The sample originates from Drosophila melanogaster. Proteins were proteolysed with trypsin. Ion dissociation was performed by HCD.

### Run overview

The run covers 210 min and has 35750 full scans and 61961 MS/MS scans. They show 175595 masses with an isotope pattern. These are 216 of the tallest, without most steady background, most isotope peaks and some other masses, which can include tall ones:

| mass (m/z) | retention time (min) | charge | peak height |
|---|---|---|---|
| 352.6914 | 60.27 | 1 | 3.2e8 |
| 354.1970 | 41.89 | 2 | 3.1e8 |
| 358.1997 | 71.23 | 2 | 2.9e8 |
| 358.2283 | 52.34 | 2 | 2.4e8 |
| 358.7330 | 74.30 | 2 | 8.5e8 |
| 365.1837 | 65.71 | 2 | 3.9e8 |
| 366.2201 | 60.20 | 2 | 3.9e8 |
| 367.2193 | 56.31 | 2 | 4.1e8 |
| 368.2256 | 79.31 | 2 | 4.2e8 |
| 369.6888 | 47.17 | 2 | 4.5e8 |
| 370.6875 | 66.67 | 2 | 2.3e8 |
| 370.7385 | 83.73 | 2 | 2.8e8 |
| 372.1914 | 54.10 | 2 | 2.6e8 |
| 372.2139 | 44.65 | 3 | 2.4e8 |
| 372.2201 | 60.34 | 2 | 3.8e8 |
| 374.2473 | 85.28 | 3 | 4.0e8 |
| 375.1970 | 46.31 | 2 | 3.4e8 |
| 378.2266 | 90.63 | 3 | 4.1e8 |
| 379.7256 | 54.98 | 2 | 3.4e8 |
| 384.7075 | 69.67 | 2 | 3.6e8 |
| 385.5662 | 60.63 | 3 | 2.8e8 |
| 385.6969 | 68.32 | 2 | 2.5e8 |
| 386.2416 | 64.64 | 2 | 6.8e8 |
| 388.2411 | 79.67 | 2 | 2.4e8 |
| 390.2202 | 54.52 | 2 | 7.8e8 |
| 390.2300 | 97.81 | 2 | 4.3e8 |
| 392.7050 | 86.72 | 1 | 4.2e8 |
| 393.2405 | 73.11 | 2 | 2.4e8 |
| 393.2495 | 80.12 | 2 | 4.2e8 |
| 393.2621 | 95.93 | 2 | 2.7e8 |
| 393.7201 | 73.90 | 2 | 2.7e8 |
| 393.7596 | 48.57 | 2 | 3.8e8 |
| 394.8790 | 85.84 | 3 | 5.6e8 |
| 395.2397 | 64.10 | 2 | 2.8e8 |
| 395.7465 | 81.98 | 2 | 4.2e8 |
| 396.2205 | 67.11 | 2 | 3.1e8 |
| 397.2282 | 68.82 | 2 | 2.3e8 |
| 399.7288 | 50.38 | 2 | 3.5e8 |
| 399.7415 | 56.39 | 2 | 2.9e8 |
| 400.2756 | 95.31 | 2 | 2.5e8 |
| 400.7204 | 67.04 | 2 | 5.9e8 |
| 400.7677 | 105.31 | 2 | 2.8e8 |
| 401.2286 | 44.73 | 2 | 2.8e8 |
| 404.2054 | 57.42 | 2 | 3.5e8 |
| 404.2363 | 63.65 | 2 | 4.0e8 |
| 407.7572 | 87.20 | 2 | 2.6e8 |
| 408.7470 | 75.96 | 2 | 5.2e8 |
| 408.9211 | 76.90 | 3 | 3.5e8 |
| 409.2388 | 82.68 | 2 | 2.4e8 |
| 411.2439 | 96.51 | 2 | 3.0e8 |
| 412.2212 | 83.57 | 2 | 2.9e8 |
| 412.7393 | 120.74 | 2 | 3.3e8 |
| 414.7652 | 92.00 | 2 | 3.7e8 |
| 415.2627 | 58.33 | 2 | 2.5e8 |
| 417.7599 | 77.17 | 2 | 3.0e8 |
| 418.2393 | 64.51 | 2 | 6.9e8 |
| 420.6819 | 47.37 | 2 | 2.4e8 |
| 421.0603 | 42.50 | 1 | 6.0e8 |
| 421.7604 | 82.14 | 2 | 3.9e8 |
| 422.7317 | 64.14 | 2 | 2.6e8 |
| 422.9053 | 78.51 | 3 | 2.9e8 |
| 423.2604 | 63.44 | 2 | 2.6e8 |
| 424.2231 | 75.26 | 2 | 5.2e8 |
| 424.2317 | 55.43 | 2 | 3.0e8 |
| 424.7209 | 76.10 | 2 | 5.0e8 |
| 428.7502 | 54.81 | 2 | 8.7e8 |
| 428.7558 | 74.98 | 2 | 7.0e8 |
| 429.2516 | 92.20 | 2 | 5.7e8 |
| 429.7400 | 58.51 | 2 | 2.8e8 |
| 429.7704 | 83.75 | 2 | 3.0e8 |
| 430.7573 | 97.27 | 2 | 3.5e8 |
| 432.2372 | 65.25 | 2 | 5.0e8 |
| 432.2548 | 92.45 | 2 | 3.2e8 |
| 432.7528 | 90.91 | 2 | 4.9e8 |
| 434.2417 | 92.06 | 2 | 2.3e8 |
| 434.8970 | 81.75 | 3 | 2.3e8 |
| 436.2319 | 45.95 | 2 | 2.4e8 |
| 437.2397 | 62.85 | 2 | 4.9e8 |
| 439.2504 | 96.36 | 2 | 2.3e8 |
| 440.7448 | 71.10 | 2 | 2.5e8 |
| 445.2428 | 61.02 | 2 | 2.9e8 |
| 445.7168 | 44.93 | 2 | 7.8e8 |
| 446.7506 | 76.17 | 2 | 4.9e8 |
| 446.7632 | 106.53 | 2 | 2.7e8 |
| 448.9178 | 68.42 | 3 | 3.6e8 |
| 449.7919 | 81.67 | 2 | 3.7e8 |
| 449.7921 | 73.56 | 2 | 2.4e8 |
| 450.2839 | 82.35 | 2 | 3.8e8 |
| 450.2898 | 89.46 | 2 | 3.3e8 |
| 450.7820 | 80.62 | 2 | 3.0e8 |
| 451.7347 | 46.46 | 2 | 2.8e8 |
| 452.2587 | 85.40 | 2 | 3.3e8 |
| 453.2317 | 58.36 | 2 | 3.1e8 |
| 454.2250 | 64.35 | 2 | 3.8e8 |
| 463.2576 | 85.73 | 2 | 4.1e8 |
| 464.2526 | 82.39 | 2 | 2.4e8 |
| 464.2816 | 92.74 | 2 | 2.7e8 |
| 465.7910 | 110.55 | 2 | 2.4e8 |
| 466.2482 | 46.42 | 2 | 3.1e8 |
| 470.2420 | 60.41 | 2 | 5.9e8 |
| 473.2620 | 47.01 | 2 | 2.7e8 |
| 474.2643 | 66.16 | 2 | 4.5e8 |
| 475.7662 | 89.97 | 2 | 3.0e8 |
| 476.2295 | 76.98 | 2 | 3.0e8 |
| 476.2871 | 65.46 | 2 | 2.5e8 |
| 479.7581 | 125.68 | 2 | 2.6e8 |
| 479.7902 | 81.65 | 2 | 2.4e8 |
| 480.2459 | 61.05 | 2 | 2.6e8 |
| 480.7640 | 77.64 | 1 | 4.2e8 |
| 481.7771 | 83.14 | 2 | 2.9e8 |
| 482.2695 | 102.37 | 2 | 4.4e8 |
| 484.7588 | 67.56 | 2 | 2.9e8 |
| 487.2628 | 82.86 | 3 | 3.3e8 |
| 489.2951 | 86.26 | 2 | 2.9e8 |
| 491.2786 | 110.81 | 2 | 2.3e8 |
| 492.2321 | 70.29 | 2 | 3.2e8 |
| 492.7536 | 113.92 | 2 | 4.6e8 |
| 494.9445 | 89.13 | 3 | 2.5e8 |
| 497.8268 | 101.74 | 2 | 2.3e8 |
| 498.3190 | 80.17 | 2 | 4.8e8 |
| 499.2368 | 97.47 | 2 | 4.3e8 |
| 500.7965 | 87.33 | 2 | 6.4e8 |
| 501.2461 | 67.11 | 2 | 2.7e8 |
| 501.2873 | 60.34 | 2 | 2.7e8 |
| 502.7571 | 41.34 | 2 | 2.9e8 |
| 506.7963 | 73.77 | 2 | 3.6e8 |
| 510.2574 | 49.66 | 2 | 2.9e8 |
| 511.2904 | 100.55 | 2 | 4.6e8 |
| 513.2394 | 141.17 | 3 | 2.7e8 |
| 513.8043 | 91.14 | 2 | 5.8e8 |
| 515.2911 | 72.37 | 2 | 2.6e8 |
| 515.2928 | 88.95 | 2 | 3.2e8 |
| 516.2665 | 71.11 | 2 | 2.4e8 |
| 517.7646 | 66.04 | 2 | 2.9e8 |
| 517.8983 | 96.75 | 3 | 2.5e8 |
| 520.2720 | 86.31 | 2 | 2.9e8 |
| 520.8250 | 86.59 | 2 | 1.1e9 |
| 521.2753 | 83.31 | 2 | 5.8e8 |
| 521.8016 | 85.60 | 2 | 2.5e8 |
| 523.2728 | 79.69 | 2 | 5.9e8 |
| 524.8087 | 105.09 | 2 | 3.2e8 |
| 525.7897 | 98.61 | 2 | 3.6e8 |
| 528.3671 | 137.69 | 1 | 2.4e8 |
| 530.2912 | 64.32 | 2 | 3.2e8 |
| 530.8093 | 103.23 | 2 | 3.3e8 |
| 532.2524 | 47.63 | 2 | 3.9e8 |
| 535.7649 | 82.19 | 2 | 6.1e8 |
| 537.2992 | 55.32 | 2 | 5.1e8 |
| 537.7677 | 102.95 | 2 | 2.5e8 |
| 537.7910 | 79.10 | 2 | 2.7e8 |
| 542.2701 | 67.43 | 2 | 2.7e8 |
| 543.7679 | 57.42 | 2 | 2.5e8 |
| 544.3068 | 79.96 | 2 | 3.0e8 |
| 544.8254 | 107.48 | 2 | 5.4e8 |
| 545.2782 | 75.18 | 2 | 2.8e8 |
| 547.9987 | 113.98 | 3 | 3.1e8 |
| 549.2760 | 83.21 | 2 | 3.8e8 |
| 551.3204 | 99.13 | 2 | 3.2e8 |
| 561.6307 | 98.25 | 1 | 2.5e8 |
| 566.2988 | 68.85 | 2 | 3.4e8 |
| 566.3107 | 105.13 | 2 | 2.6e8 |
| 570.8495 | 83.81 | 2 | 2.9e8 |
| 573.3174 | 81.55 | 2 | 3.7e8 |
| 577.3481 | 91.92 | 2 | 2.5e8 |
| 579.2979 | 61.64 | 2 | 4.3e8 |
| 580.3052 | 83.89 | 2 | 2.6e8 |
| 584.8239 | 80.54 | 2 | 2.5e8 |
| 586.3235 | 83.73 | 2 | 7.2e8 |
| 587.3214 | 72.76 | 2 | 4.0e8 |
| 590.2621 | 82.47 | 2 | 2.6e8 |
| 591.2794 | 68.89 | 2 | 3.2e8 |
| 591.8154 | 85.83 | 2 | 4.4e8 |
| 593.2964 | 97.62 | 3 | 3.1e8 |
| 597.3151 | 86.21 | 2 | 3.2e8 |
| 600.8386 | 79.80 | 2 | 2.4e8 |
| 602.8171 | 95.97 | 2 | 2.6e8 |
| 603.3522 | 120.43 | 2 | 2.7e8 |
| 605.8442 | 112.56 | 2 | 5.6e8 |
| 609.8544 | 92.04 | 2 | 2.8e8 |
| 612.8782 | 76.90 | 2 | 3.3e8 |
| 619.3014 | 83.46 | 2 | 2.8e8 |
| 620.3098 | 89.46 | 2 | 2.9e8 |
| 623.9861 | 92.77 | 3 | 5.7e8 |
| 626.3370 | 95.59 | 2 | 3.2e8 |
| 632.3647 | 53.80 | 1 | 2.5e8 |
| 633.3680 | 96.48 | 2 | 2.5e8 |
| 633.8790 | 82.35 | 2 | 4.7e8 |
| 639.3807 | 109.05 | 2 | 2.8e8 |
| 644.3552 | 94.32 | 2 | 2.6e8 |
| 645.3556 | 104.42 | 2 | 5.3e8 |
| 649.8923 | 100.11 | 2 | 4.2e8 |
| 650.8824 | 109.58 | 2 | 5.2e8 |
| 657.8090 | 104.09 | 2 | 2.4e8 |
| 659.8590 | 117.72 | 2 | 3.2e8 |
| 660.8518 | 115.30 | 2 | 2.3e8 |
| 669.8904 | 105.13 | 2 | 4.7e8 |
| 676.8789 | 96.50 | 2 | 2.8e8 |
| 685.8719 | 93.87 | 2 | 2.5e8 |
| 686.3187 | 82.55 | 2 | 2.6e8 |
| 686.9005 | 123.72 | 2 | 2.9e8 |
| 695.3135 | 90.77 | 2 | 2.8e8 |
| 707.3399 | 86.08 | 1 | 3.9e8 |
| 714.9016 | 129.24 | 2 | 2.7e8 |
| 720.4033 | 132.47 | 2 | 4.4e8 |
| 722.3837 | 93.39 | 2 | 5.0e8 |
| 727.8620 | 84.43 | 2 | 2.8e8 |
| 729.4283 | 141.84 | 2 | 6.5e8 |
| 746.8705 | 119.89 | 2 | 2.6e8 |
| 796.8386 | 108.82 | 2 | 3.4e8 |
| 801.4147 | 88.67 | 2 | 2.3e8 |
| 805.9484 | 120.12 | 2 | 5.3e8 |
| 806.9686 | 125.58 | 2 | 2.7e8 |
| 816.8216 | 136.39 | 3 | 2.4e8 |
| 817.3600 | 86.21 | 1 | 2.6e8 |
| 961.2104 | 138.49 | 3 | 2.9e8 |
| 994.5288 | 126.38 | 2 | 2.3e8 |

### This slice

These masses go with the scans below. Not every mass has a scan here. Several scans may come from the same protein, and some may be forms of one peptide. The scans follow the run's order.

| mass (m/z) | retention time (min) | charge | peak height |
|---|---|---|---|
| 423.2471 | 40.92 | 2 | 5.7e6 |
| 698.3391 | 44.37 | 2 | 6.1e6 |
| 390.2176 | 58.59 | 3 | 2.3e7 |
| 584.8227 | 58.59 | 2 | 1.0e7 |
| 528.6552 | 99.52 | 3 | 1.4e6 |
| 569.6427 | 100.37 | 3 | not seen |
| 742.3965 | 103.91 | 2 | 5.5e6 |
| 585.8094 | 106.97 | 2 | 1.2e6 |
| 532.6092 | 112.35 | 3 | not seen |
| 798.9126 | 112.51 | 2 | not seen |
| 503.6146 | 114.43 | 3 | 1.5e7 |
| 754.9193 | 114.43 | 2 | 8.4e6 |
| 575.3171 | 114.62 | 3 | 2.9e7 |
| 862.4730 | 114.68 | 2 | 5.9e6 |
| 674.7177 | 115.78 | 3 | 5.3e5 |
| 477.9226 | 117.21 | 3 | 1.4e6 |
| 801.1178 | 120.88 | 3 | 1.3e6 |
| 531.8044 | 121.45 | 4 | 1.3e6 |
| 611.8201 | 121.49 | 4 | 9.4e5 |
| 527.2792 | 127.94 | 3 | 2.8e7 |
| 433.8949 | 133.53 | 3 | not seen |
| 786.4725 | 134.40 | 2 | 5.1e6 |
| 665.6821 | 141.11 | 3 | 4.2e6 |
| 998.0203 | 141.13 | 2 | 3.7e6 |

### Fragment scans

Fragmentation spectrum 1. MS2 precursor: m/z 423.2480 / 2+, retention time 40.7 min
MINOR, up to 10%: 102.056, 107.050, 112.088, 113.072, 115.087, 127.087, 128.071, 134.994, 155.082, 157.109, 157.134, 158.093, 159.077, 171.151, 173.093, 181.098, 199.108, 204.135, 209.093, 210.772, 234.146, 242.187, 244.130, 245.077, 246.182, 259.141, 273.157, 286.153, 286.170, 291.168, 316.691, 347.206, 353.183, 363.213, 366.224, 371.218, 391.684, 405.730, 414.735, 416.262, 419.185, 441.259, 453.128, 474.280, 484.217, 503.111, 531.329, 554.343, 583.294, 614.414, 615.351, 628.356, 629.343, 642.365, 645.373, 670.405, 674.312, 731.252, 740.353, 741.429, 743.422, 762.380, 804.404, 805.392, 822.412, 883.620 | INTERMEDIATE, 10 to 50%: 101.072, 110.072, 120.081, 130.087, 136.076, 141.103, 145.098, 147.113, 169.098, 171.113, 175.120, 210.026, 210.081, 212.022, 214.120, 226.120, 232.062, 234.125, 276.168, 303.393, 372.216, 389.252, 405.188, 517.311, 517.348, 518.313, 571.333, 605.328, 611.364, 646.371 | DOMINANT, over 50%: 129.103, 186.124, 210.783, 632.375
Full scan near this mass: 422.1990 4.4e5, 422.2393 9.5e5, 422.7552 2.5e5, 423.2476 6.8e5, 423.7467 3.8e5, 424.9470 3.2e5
Matches: {"NVDKLTR": "near certain, 99%"}
Annotation:
- y5, 632.375
- a2, 186.124
- y1, 175.120
- y4, 517.348
- y3, 389.252
- y2, 276.168
- b2, 214.120
- y1-H2O, 157.109
- y5²⁺, 316.691
- imm R-NH3, 112.088
- y5-NH3, 615.351
- y1-NH3, 158.093
- y6²⁺, 366.224
- y2-NH3, 259.141
- prec-NH3²⁺, 414.735

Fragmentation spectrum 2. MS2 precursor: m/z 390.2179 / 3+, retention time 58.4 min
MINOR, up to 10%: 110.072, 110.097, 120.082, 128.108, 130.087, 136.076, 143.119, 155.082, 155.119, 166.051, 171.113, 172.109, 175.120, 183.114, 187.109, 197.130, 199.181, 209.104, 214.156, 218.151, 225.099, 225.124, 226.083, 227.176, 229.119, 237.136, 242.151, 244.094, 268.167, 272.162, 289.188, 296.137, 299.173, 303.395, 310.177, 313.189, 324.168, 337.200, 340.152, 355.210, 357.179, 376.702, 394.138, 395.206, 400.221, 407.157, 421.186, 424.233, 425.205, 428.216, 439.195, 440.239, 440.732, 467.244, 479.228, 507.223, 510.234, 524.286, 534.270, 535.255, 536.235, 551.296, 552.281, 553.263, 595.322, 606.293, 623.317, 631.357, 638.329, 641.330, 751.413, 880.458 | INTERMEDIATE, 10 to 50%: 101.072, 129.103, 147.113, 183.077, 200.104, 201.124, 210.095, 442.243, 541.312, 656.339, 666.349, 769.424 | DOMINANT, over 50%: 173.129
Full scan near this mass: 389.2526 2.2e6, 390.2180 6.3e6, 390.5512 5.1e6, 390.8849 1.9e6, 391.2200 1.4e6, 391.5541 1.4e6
Matches: {"TVAQLDVSHAK": "near certain, 99%"}
Annotation:
- a2, 173.129
- y7, 769.424
- internal-AQ, 200.104
- y6, 656.339
- b2, 201.124
- y4, 442.243
- imm Q, 101.072
- y5, 541.312
- y1-H2O, 129.103
- y1, 147.113
- y3, 355.210
- imm H, 110.072
- y1-NH3, 130.087
- y2, 218.151
- y8-NH3, 880.458
- y7-NH3²⁺, 376.702
- internal-SH, 225.099
- y8-H2O²⁺, 440.239
- internal-HA, 209.104
- y8-NH3²⁺, 440.732
- internal-SHA, 296.137
- internal-DVSH, 439.195
- internal-VA-CO, 143.119
- internal-VSHA, 395.206
- b9-H2O²⁺, 467.244
- internal-VSH, 324.168
- y7-H2O, 751.413
- internal-QLD, 357.179
- internal-AQ-CO, 172.109
- internal-VS, 187.109
- b2-H2O, 183.114
- internal-QL, 242.151
- internal-AQL, 313.189
- y5-NH3, 524.286
- b4, 400.221
- b3, 272.162
- internal-VA, 171.113
- internal-LD, 229.119
- internal-QL-CO, 214.156
- internal-AQLD, 428.216
- y4-H2O, 424.233
- y3-H2O, 337.200
- y6-H2O, 638.329
- internal-VAQ, 299.173

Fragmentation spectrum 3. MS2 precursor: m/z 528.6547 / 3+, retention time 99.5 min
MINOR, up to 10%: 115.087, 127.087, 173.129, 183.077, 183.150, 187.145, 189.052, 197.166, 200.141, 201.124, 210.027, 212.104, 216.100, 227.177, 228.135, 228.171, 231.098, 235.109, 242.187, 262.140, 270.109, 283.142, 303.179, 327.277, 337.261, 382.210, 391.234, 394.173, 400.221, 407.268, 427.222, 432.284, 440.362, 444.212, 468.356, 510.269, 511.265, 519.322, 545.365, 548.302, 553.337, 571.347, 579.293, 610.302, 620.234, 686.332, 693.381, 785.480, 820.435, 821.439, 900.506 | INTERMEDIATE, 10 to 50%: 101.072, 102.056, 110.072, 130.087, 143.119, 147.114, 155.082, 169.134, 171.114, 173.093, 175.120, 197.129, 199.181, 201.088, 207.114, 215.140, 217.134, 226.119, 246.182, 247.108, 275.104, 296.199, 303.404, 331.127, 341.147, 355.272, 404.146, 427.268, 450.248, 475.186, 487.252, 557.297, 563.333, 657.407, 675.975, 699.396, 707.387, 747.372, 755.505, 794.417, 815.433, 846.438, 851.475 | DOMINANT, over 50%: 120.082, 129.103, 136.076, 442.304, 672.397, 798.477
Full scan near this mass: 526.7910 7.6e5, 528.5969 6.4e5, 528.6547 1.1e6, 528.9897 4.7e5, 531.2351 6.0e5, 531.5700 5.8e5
Matches: {"KILLTNDLTEPVVK with an M+1 precursor": "near certain, 99%"}
Annotation:
- y6, 672.397
- y1-H2O, 129.103
- y4, 442.304
- b7, 798.477
- y1, 147.114
- imm E, 102.056
- y2, 246.182
- internal-PVV, 296.199
- b3-H2O²⁺, 169.134
- b3, 355.272
- y1-NH3, 130.087
- internal-TND, 331.127
- b4, 468.356
- internal-TEPV, 427.222
- y7, 785.480
- y5-H2O, 553.337
- a3, 327.277
- y5, 571.347
- b2, 242.187
- internal-LTND, 444.212
- y3²⁺, 173.129
- y2-H2O, 228.171
- b3-H2O, 337.261
- y8, 900.506
- a4, 440.362

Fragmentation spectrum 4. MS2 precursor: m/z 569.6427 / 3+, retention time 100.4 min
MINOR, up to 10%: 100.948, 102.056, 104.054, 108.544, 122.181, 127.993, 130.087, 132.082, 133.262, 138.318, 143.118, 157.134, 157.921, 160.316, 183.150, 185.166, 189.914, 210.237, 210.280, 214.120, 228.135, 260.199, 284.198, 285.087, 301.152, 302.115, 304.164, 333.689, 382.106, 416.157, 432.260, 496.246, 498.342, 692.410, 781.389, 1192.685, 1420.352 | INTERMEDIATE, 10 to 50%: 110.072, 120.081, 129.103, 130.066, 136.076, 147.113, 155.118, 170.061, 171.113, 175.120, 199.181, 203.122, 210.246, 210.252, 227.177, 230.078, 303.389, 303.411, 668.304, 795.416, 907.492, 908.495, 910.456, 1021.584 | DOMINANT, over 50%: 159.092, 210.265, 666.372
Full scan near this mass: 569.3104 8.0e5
Matches: {"WDNVGLLIEPHREK with an M+1 precursor": "near certain, 99%"}
Annotation:
- y5, 666.372
- imm W, 159.092
- y1-H2O, 129.103
- y6, 795.416
- y7, 908.495
- y1, 147.113
- imm H, 110.072
- y8, 1021.584
- b6-NH3, 668.304
- b2, 302.115
- y1-NH3, 130.087
- b7-NH3, 781.389
- b3, 416.157
- internal-GLL, 284.198
- imm E, 102.056
- y3, 432.260
- y5²⁺, 333.689

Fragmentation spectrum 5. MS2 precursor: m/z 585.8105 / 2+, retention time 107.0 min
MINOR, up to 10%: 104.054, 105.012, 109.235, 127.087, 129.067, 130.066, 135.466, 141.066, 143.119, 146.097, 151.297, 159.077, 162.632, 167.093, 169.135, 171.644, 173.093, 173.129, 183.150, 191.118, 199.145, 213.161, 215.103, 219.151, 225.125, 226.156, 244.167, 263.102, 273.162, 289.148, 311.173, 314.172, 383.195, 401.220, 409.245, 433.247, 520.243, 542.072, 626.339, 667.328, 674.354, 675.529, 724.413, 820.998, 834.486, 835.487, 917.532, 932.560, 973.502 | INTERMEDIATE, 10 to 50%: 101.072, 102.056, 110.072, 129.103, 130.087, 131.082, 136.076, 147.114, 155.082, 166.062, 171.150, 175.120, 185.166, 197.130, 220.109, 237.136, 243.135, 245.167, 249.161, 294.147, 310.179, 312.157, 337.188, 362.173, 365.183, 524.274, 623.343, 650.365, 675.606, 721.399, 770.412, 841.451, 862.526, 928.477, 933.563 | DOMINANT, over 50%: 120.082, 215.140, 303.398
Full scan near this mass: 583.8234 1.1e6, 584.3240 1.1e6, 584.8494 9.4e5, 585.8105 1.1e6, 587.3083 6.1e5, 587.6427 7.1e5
Matches: {"ELSAFVDVYK": "near certain, 99%"}
Annotation:
- a2, 215.140
- imm F, 120.082
- y1-H2O, 129.103
- y6, 770.412
- imm Y, 136.076
- y8, 928.477
- y2, 310.179
- y5, 623.343
- y1, 147.114
- y1-NH3, 130.087
- b3-H2O, 312.157
- y4, 524.274
- internal-FVD, 362.173
- a1, 102.056
- y7, 841.451
- b2, 243.135
- b2-H2O, 225.125
- y3, 409.245
- b4-H2O, 383.195
- internal-VDV, 314.172

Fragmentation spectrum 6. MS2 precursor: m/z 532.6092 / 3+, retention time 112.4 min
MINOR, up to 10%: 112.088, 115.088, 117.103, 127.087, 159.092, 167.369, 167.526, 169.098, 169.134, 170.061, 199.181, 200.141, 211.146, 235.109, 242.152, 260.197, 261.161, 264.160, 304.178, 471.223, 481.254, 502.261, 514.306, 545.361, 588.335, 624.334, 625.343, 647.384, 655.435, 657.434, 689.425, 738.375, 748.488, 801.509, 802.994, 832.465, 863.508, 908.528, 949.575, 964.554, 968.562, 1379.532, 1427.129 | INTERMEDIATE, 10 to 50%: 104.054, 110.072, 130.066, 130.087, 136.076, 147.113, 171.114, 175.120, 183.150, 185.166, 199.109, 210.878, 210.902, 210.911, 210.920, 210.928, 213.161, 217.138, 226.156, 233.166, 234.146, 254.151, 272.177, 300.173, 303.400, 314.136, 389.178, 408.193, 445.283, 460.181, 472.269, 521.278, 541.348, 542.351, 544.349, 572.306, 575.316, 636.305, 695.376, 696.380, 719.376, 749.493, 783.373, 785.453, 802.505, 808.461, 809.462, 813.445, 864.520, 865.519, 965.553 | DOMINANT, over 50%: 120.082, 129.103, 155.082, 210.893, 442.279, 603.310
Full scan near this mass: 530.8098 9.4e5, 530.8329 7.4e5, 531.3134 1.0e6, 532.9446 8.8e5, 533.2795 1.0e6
Matches: {"FRPAMPLFDNM(+15.99)IK": "near certain, 99%"}
Annotation:
- b5, 603.310
- imm F, 120.082
- y1-H2O, 129.103
- y6, 783.373
- y1, 147.113
- b4, 472.269
- a5, 575.316
- y6-CH4SO, 719.376
- imm M, 104.054
- y4, 521.278
- y5, 636.305
- b7, 813.445
- y1-NH3, 130.087
- y5-CH4SO, 572.306
- a7, 785.453
- b2, 304.178
- y7-CH4SO, 832.465
- y2, 260.197
- imm R-NH3, 112.088

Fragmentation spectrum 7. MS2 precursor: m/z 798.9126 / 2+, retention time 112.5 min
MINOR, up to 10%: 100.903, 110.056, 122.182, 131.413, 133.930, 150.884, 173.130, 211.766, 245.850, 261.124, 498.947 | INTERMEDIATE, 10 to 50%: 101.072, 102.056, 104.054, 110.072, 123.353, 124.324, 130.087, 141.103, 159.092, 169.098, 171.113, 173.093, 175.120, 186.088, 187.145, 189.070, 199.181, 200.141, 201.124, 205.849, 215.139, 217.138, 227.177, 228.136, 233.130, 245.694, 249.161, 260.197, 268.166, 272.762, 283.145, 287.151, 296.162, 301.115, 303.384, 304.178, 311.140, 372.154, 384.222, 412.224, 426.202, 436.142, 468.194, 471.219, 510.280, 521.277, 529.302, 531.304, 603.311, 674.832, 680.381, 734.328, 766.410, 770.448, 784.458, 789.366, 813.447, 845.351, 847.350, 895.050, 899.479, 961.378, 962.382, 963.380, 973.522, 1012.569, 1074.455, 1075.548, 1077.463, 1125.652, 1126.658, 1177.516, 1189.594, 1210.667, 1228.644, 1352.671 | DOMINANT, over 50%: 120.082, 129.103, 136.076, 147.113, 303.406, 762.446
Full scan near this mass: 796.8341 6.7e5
Matches: {"FRPAMPLFDNM(+15.99)IK with an M+1 precursor": "near certain, 99%"}
Annotation:
- imm F, 120.082
- y1-H2O, 129.103
- y1, 147.113
- prec-CH4SO²⁺, 766.410
- b2-NH3, 287.151
- imm M, 104.054
- y1-NH3, 130.087
- b2, 304.178
- b9, 1075.548
- y2, 260.197
- b7, 813.447
- y11-CH4SO, 1228.644
- b10, 1189.594
- y4, 521.277
- b5, 603.311

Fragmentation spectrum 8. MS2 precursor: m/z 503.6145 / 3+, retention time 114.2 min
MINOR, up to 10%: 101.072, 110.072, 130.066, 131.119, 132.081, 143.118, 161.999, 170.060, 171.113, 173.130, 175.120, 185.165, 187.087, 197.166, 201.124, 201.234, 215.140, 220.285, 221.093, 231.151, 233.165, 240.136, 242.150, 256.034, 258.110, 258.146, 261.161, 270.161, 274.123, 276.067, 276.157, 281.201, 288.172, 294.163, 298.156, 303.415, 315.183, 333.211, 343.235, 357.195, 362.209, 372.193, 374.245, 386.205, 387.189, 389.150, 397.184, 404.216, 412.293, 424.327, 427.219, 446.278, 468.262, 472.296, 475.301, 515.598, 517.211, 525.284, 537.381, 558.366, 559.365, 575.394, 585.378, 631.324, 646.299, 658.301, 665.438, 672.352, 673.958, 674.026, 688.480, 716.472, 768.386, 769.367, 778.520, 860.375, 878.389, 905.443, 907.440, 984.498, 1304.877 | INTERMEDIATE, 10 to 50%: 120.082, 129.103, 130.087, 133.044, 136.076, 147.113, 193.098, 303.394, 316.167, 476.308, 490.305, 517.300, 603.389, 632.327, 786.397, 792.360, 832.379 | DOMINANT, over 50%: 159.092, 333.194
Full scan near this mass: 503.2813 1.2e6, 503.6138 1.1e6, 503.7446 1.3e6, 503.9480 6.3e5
Matches: {"KTLFLLC(+57.02)DIQEK with an M+1 precursor": "near certain, 99%"}
Annotation:
- y1, 147.113
- b5, 603.389
- y6, 792.360
- y1-H2O, 129.103
- imm F, 120.082
- y5, 632.327
- y1-NH3, 130.087
- b4, 490.305
- imm C(cam), 133.044
- y4, 517.300
- y3-NH3, 387.189
- a5, 575.394
- y3-H2O, 386.205
- b5-H2O, 585.378
- internal-TLF, 362.209
- b6, 716.472
- internal-LC(+57.02)D, 389.150
- y7, 905.443
- b11-H2O²⁺, 672.352
- y3, 404.216
- y2-H2O, 258.146
- imm Q, 101.072
- b3, 343.235
- a6, 688.480
- internal-LFL, 374.245
- b4-H2O, 472.296
- internal-C(+57.02)DIQ, 517.211
- y2, 276.157

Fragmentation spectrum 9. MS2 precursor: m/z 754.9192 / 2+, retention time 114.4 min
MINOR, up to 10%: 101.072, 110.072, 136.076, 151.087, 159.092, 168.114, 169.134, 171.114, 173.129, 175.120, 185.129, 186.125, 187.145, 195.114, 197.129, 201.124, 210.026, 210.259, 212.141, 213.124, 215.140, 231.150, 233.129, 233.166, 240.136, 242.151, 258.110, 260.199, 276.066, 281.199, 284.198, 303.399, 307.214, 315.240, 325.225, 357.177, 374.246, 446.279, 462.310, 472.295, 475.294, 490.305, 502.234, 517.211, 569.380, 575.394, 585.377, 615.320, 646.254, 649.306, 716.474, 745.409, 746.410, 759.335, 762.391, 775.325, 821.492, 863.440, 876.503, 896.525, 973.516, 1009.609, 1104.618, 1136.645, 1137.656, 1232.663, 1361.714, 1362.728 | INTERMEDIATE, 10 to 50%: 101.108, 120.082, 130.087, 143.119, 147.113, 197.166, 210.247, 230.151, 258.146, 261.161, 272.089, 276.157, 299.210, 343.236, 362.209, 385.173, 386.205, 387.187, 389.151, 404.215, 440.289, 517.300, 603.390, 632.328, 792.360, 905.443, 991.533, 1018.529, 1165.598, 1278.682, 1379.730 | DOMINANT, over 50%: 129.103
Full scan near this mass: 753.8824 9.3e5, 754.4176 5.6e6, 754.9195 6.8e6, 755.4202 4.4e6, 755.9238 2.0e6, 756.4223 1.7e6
Matches: {"KTLFLLC(+57.02)DIQEK with an M+1 precursor": "near certain, 99%"}
Annotation:
- y1-H2O, 129.103
- y7, 905.443
- y8, 1018.529
- y6, 792.360
- y9, 1165.598
- y4, 517.300
- y10, 1278.682
- y2-H2O, 258.146
- y1, 147.113
- y11, 1379.730
- y1-NH3, 130.087
- y2, 276.157
- b5, 603.390
- b8, 991.533
- imm F, 120.082
- y3-NH3, 387.187
- y3, 404.215
- internal-TLF, 362.209
- internal-LC(+57.02)D, 389.151
- y3-H2O, 386.205
- b2, 230.151
- internal-LF, 261.161
- a1, 101.108
- y5, 632.328
- b3, 343.236
- internal-TL, 215.140
- b4, 490.305
- b6, 716.474
- b2-H2O, 212.141
- b9, 1104.618
- internal-LFL, 374.246
- internal-LLC(+57.02)D, 502.234
- b11 13C, 1362.728
- internal-LF-CO, 233.166
- a5, 575.394
- internal-TL-CO, 187.145
- b4-H2O, 472.295
- b5-H2O, 585.377
- b3-H2O, 325.225
- imm Q, 101.072
- internal-C(+57.02)D, 276.066
- b11, 1361.714
- a4, 462.310
- internal-QE, 258.110
- internal-IQ, 242.151
- internal-TLFL, 475.294
- internal-C(+57.02)DIQ, 517.211
- internal-TL-H2O, 197.129
- b2-NH3, 213.124
- prec-H2O²⁺, 745.409
- internal-DIQ, 357.177
- b7, 876.503
- a3, 315.240
- b8-H2O, 973.516

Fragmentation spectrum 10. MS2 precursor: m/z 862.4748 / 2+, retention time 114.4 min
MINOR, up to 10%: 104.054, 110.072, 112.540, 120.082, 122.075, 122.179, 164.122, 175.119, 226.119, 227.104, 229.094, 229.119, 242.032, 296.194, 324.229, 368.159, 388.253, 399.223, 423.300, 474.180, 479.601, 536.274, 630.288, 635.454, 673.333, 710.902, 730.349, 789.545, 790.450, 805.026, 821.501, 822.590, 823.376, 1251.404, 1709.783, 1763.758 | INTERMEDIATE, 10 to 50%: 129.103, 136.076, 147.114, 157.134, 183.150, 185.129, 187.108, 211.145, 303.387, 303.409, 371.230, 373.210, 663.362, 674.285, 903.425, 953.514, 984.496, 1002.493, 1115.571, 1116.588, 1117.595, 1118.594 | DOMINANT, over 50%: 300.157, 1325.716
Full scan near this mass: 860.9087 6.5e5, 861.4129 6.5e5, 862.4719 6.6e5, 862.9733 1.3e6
Matches: {"ALDVPLIVTEHYPEK": "near certain, 99%"}
Annotation:
- b3, 300.157
- y11, 1325.716
- internal-PL, 211.145
- b2, 185.129
- y8, 1002.493
- y3, 373.210
- a4, 371.230
- imm Y, 136.076
- y1-H2O, 129.103
- a2, 157.134
- internal-PL-CO, 183.150
- y9, 1115.571
- y7, 903.425
- y11²⁺, 663.362
- y1, 147.114
- internal-PLI, 324.229
- y5, 673.333
- imm H, 110.072
- internal-LD, 229.119
- internal-VPLI, 423.300
- internal-TEH, 368.159
- internal-PE, 227.104
- y4, 536.274
- b4, 399.223

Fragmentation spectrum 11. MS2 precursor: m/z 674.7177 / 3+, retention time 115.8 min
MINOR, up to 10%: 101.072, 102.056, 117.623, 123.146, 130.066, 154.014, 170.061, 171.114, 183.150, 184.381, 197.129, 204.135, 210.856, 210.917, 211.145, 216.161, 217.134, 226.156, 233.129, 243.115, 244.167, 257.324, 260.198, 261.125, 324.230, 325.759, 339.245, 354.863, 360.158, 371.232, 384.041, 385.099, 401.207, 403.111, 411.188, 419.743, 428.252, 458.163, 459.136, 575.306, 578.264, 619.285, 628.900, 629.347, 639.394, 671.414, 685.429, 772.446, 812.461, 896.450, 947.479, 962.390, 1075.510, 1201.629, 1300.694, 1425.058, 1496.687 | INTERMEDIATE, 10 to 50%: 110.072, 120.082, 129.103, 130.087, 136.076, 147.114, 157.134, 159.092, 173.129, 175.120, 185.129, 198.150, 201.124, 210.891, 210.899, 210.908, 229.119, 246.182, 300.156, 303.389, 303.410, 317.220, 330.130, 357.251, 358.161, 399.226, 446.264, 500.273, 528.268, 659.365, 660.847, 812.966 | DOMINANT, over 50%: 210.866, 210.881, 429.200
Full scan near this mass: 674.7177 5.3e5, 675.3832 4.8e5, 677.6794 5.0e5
Against scan 10, this peptide measures about 298.20 Da heavier. Shared peaks include that scan's b2, b3, b4 and y1. Moved by the same mass, divided by the ion's charge: scan 10's y3 to 671.414 (y6 here), y7 to 1201.629 (y10 here), y8 to 1300.694 (y11 here), y11²⁺ to 812.461 (y14²⁺ here).
Matches: {"ALDVPLIVTEHYPEKLGK": "very likely, 95%"}
Annotation:
- b3, 300.156
- y3, 317.220
- y1-H2O, 129.103
- y1, 147.114
- a2, 157.134
- b2, 185.129
- y1-NH3, 130.087
- imm Y, 136.076
- b4, 399.226
- imm H, 110.072
- y14²⁺ 13C, 812.966
- y14²⁺, 812.461
- y6, 671.414
- y11, 1300.694
- y10, 1201.629
- a4, 371.232
- y2, 204.135
- imm E, 102.056

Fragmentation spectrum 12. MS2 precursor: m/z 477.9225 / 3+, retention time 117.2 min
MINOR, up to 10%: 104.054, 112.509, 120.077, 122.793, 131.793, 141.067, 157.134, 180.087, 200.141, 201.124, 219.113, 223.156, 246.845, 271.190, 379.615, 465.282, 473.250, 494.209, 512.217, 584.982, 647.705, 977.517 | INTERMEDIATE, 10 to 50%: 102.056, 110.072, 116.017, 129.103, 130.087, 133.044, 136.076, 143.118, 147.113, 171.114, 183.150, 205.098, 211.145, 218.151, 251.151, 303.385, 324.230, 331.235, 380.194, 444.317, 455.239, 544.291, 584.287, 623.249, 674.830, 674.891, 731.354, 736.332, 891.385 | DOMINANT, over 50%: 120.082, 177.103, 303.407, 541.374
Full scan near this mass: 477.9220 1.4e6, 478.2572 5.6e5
Matches: {"GFLHEFC(+57.02)PILAK": "near certain, 99%"}
Annotation:
- imm F, 120.082
- y5, 541.374
- a2, 177.103
- y3, 331.235
- internal-LH, 251.151
- y1-H2O, 129.103
- y2, 218.151
- internal-PI, 211.145
- imm C(cam), 133.044
- internal-PI-CO, 183.150
- y1, 147.113
- imm H, 110.072
- b5, 584.287
- b6, 731.354
- imm E, 102.056
- internal-PIL, 324.230
- y1-NH3, 130.087
- b2, 205.098
- internal-LHE, 380.194
- y4, 444.317
- b4, 455.239
- b7, 891.385
- y5²⁺, 271.190
- y8, 977.517
- y2-NH3, 201.124
- internal-LH-CO, 223.156
- y2-H2O, 200.141

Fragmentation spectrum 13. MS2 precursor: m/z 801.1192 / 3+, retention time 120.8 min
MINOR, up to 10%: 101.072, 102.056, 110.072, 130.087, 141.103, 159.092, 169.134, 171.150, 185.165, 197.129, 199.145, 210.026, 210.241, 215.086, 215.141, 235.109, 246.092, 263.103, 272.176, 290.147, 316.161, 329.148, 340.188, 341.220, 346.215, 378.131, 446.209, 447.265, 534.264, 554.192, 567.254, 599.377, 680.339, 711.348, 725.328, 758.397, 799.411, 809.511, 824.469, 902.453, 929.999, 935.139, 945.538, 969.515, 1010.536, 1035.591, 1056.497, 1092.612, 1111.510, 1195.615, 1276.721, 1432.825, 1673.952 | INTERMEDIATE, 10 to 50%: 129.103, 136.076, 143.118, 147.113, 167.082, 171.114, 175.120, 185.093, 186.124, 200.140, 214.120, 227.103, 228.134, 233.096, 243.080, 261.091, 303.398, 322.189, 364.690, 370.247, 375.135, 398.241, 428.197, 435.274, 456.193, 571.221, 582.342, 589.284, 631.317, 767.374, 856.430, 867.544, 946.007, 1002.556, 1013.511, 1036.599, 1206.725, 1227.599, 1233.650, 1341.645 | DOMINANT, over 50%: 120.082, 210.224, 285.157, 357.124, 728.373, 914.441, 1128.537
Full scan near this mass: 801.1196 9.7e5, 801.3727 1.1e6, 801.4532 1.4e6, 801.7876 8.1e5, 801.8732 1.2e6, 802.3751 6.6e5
Matches: {"AVNIISIRPLEPELGAPPGTGSGR": "near certain, 99%"}
Annotation:
- y8, 728.373
- b3, 285.157
- y10, 856.430
- y1, 175.120
- b11, 1206.725
- y8²⁺, 364.690
- b4, 398.241
- y7, 631.317
- y20²⁺, 1002.556
- b2, 171.114
- a4, 370.247
- y19²⁺, 946.007
- a2, 143.118
- b8, 867.544
- y11, 969.515
- y13, 1195.615
- b13, 1432.825
- y6, 534.264
- internal-PLE, 340.188
- b16, 1673.952
- y9, 799.411
- y8-NH3, 711.348
- imm E, 102.056
- y7²⁺, 316.161
- internal-NII, 341.220

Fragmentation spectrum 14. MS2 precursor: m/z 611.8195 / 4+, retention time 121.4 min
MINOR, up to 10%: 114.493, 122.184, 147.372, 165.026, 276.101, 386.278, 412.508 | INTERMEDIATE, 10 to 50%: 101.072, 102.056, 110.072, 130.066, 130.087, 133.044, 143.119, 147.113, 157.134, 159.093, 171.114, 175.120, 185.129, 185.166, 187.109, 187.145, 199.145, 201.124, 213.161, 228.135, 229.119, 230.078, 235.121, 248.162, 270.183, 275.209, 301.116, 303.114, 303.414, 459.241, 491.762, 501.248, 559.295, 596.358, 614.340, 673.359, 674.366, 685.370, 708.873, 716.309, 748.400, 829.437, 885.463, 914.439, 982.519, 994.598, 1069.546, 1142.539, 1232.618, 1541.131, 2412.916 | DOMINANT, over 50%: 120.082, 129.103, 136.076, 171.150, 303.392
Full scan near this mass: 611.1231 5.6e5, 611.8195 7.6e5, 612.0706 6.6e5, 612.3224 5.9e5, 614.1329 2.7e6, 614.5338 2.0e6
Matches: {"VVAAC(+57.02)LANDIALYSPHTAWDKK with an M+1 precursor": "near certain, 98%"}
Annotation:
- y1-H2O, 129.103
- imm Y, 136.076
- a2, 171.150
- y3-NH3²⁺, 187.109
- y8, 982.519
- y1, 147.113
- y2, 275.209
- b2, 199.145
- internal-LA-CO, 157.134
- b9, 914.439
- internal-DI-CO, 201.124
- y1-NH3, 130.087
- internal-DI, 229.119
- internal-LA, 185.129
- internal-VA-CO, 143.119
- y12²⁺, 708.873
- y10, 1232.618
- y4-NH3, 559.295
- imm H, 110.072
- b6, 614.340
- b3, 270.183
- y9, 1069.546
- b5, 501.248
- internal-ND, 230.078
- y11²⁺, 673.359
- imm C(cam), 133.044
- b7, 685.370
- internal-AAC(+57.02), 303.114
- y8²⁺, 491.762
- internal-AND, 301.116
- imm W, 159.093
- internal-VA, 171.114
- internal-PH, 235.121
- y7, 885.463
- y6, 748.400

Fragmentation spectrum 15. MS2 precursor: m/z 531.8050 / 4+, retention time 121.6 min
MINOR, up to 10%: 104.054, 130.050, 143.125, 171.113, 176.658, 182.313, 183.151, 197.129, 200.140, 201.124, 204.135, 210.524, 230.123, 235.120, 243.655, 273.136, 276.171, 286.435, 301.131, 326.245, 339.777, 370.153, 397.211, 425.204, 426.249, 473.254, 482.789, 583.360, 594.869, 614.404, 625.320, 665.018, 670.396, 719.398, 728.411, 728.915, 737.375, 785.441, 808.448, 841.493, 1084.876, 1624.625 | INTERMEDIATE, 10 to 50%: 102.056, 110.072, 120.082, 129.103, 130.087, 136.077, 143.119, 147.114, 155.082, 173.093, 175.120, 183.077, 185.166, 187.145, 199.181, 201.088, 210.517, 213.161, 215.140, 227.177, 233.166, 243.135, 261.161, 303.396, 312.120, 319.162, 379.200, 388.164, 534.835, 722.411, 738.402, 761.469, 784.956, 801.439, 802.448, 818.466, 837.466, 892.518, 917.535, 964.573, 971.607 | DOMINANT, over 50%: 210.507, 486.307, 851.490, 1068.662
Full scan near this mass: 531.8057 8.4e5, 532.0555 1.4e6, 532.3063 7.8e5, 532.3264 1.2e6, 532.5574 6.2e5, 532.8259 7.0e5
Matches: {"EAELIISYHPPIFKPLTR": "near certain, 99%"}
Annotation:
- y9, 1068.662
- y4, 486.307
- imm F, 120.082
- y9²⁺, 534.835
- imm Y, 136.077
- a1, 102.056
- imm H, 110.072
- internal-SYH, 388.164
- y8, 971.607
- y1, 175.120
- b2-H2O, 183.077
- b3-H2O, 312.120
- b7-H2O, 738.402
- y13²⁺, 784.956
- a2, 173.093
- b2, 201.088
- y6, 761.469
- b4-H2O, 425.204
- y12²⁺ 13C, 728.915
- internal-PPIFK, 583.360
- y2, 276.171
- y12²⁺, 728.411
- y4²⁺, 243.655
- y5, 614.404
- y12-H2O²⁺, 719.398
- y14²⁺, 841.493
- internal-SYH-H2O, 370.153

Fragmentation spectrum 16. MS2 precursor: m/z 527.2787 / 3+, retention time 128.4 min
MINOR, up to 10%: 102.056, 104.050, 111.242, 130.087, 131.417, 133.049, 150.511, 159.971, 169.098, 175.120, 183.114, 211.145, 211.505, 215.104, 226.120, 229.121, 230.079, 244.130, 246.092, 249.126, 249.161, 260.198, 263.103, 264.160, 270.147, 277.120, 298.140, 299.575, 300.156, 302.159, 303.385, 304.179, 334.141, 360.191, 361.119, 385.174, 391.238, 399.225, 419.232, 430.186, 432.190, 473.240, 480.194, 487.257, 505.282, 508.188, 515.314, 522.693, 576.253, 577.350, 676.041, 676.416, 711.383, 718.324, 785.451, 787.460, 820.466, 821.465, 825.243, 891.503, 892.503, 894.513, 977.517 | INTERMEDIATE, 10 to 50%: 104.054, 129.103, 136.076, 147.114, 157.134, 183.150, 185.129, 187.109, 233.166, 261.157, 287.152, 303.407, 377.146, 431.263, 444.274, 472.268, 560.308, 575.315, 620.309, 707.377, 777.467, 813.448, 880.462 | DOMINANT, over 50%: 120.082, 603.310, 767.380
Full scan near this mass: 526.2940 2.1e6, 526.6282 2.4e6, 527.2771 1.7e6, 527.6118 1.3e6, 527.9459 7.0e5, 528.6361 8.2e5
Compared with scan 6, the neutral mass is about 15.99 Da lighter. The peaks in common include that scan's b2, b4, b5, b7, y1 and y2. Shifted by that mass: that scan's y4 to 505.282, y5 to 620.309, y6 to 767.380.
Matches: {"FRPAMPLFDNMIK": "near certain, 99%"}
Annotation:
- b5, 603.310
- imm F, 120.082
- y6, 767.380
- a5, 575.315
- b4, 472.268
- internal-FDN, 377.146
- y1-H2O, 129.103
- internal-PL-CO, 183.150
- y5, 620.309
- imm M, 104.054
- y7, 880.462
- b2-NH3, 287.152
- y1, 147.114
- b7, 813.448
- a4, 444.274
- y4, 505.282
- internal-FDNM, 508.188
- y8, 977.517
- internal-DN, 230.079
- internal-DNM, 361.119
- y2, 260.198
- y1-NH3, 130.087
- internal-PL, 211.145
- b2, 304.179
- a7, 785.451
- internal-PA, 169.098
- internal-NM, 246.092
- internal-PLFDNM, 718.324
- internal-PLFD, 473.240
- b5²⁺, 302.159
- y3, 391.238
- internal-FD, 263.103

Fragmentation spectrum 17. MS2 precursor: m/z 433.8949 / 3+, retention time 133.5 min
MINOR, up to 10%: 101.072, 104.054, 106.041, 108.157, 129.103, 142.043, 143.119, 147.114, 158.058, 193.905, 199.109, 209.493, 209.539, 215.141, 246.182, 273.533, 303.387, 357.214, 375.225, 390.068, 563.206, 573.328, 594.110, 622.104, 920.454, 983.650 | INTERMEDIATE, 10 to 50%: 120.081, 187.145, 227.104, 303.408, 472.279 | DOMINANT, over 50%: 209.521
Matches: {"TLFSMFTPEVK": "near certain, 99%"}
Annotation:
- imm F, 120.081
- a2, 187.145
- y4, 472.279
- y2, 246.182
- b2, 215.141
- imm M, 104.054
- y5, 573.328
- y1-H2O, 129.103
- y1, 147.114
- y8-H2O, 920.454
- y3-H2O, 357.214
- y3, 375.225

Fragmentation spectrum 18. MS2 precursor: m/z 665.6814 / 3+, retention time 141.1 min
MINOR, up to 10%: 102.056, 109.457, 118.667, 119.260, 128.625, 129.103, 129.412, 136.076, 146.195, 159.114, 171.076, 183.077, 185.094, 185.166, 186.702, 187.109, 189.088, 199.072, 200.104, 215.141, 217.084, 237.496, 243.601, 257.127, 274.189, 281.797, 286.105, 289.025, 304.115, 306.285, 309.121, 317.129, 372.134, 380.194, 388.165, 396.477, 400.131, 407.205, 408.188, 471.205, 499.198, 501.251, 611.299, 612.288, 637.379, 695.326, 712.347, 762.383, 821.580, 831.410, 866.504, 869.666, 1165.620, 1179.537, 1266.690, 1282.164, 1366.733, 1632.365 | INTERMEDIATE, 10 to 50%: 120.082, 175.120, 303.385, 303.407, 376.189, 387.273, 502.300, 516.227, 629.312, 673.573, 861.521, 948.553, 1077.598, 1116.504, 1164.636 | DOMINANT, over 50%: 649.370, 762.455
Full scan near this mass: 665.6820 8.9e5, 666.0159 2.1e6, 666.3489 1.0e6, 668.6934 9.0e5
Matches: {"QAGC(+57.02)VITTSESVIFDLVR": "near certain, 99%"}
Annotation:
- y6, 762.455
- y5, 649.370
- y8, 948.553
- y4, 502.300
- y3, 387.273
- y1, 175.120
- y7, 861.521
- b6, 629.312
- y9, 1077.598
- imm F, 120.082
- y10, 1164.636
- b11-H2O, 1116.504
- b5, 516.227
- internal-IFD, 376.189
- internal-SES-H2O, 286.105
- internal-TS, 189.088
- b5-NH3, 499.198
- y2, 274.189
- internal-SV-CO, 159.114
- b6-H2O, 611.299
- internal-SE-H2O, 199.072
- b6-NH3, 612.288
- internal-SES, 304.115
- imm E, 102.056
- y12, 1366.733
- b2-NH3, 183.077
- internal-SE, 217.084
- b8, 831.410
- b4-NH3, 400.131
- b7-H2O, 712.347
- b2, 200.104
- internal-GC(+57.02)V, 317.129
- internal-AGC(+57.02)V, 388.165
- internal-SV, 187.109
- internal-TS-H2O, 171.076
- internal-IT, 215.141
- b3, 257.127

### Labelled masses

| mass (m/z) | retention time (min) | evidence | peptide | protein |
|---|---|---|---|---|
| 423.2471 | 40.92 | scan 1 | NVDKLTR | Isochorismatase domain-containing protein 1 (Q9W127) |
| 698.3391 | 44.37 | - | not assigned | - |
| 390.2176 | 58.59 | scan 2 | TVAQLDVSHAK | Isochorismatase domain-containing protein 1 (Q9W127) |
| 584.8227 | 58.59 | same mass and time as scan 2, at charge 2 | TVAQLDVSHAK | Isochorismatase domain-containing protein 1 (Q9W127) |
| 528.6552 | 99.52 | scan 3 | KILLTNDLTEPVVK with an M+1 precursor | anon-35F/36A |
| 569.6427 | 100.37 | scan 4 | WDNVGLLIEPHREK with an M+1 precursor | anon-35F/36A |
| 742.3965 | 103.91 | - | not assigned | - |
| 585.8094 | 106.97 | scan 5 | ELSAFVDVYK | anon-35F/36A |
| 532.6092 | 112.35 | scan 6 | FRPAMPLFDNM(+15.99)IK | Isochorismatase domain-containing protein 1 (Q9W127) |
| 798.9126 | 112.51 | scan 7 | FRPAMPLFDNM(+15.99)IK with an M+1 precursor | Isochorismatase domain-containing protein 1 (Q9W127) |
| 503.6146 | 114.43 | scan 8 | KTLFLLC(+57.02)DIQEK with an M+1 precursor | Isochorismatase domain-containing protein 1 (Q9W127) |
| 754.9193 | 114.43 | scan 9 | KTLFLLC(+57.02)DIQEK with an M+1 precursor | Isochorismatase domain-containing protein 1 (Q9W127) |
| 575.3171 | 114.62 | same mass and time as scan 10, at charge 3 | ALDVPLIVTEHYPEK | Isochorismatase domain-containing protein 1 (Q9W127) |
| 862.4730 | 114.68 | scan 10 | ALDVPLIVTEHYPEK | Isochorismatase domain-containing protein 1 (Q9W127) |
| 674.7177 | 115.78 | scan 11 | ALDVPLIVTEHYPEKLGK | Isochorismatase domain-containing protein 1 (Q9W127) |
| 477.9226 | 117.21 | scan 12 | GFLHEFC(+57.02)PILAK | anon-35F/36A |
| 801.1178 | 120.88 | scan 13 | AVNIISIRPLEPELGAPPGTGSGR | anon-35F/36A |
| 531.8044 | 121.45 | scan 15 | EAELIISYHPPIFKPLTR | anon-35F/36A |
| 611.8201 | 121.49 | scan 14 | VVAAC(+57.02)LANDIALYSPHTAWDKK with an M+1 precursor | anon-35F/36A |
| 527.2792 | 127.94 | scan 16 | FRPAMPLFDNMIK | Isochorismatase domain-containing protein 1 (Q9W127) |
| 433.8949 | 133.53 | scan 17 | TLFSMFTPEVK | Isochorismatase domain-containing protein 1 (Q9W127) |
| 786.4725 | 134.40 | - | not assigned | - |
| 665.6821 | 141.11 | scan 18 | QAGC(+57.02)VITTSESVIFDLVR | Isochorismatase domain-containing protein 1 (Q9W127) |
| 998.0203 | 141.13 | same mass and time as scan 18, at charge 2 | QAGC(+57.02)VITTSESVIFDLVR | Isochorismatase domain-containing protein 1 (Q9W127) |

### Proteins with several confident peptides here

- Scans 1, 2, 6, 7, 8, 9, 10, 11, 16, 17 and 18: 8 peptides of Isochorismatase domain-containing protein 1 (Dmel\CG3663, Q9W127). These scans cover residues 12-43, 47-75, 81-91 and 154-171 of its 208 residues.
- Scans 3, 4, 5, 12, 13, 14 and 15: 7 peptides of NIF3-like protein 1 (anon-35F/36A, Q9NK57). These scans cover residues 32-45, 49-62, 68-85, 95-116, 127-150, 240-251 and 279-288 of its 292 residues.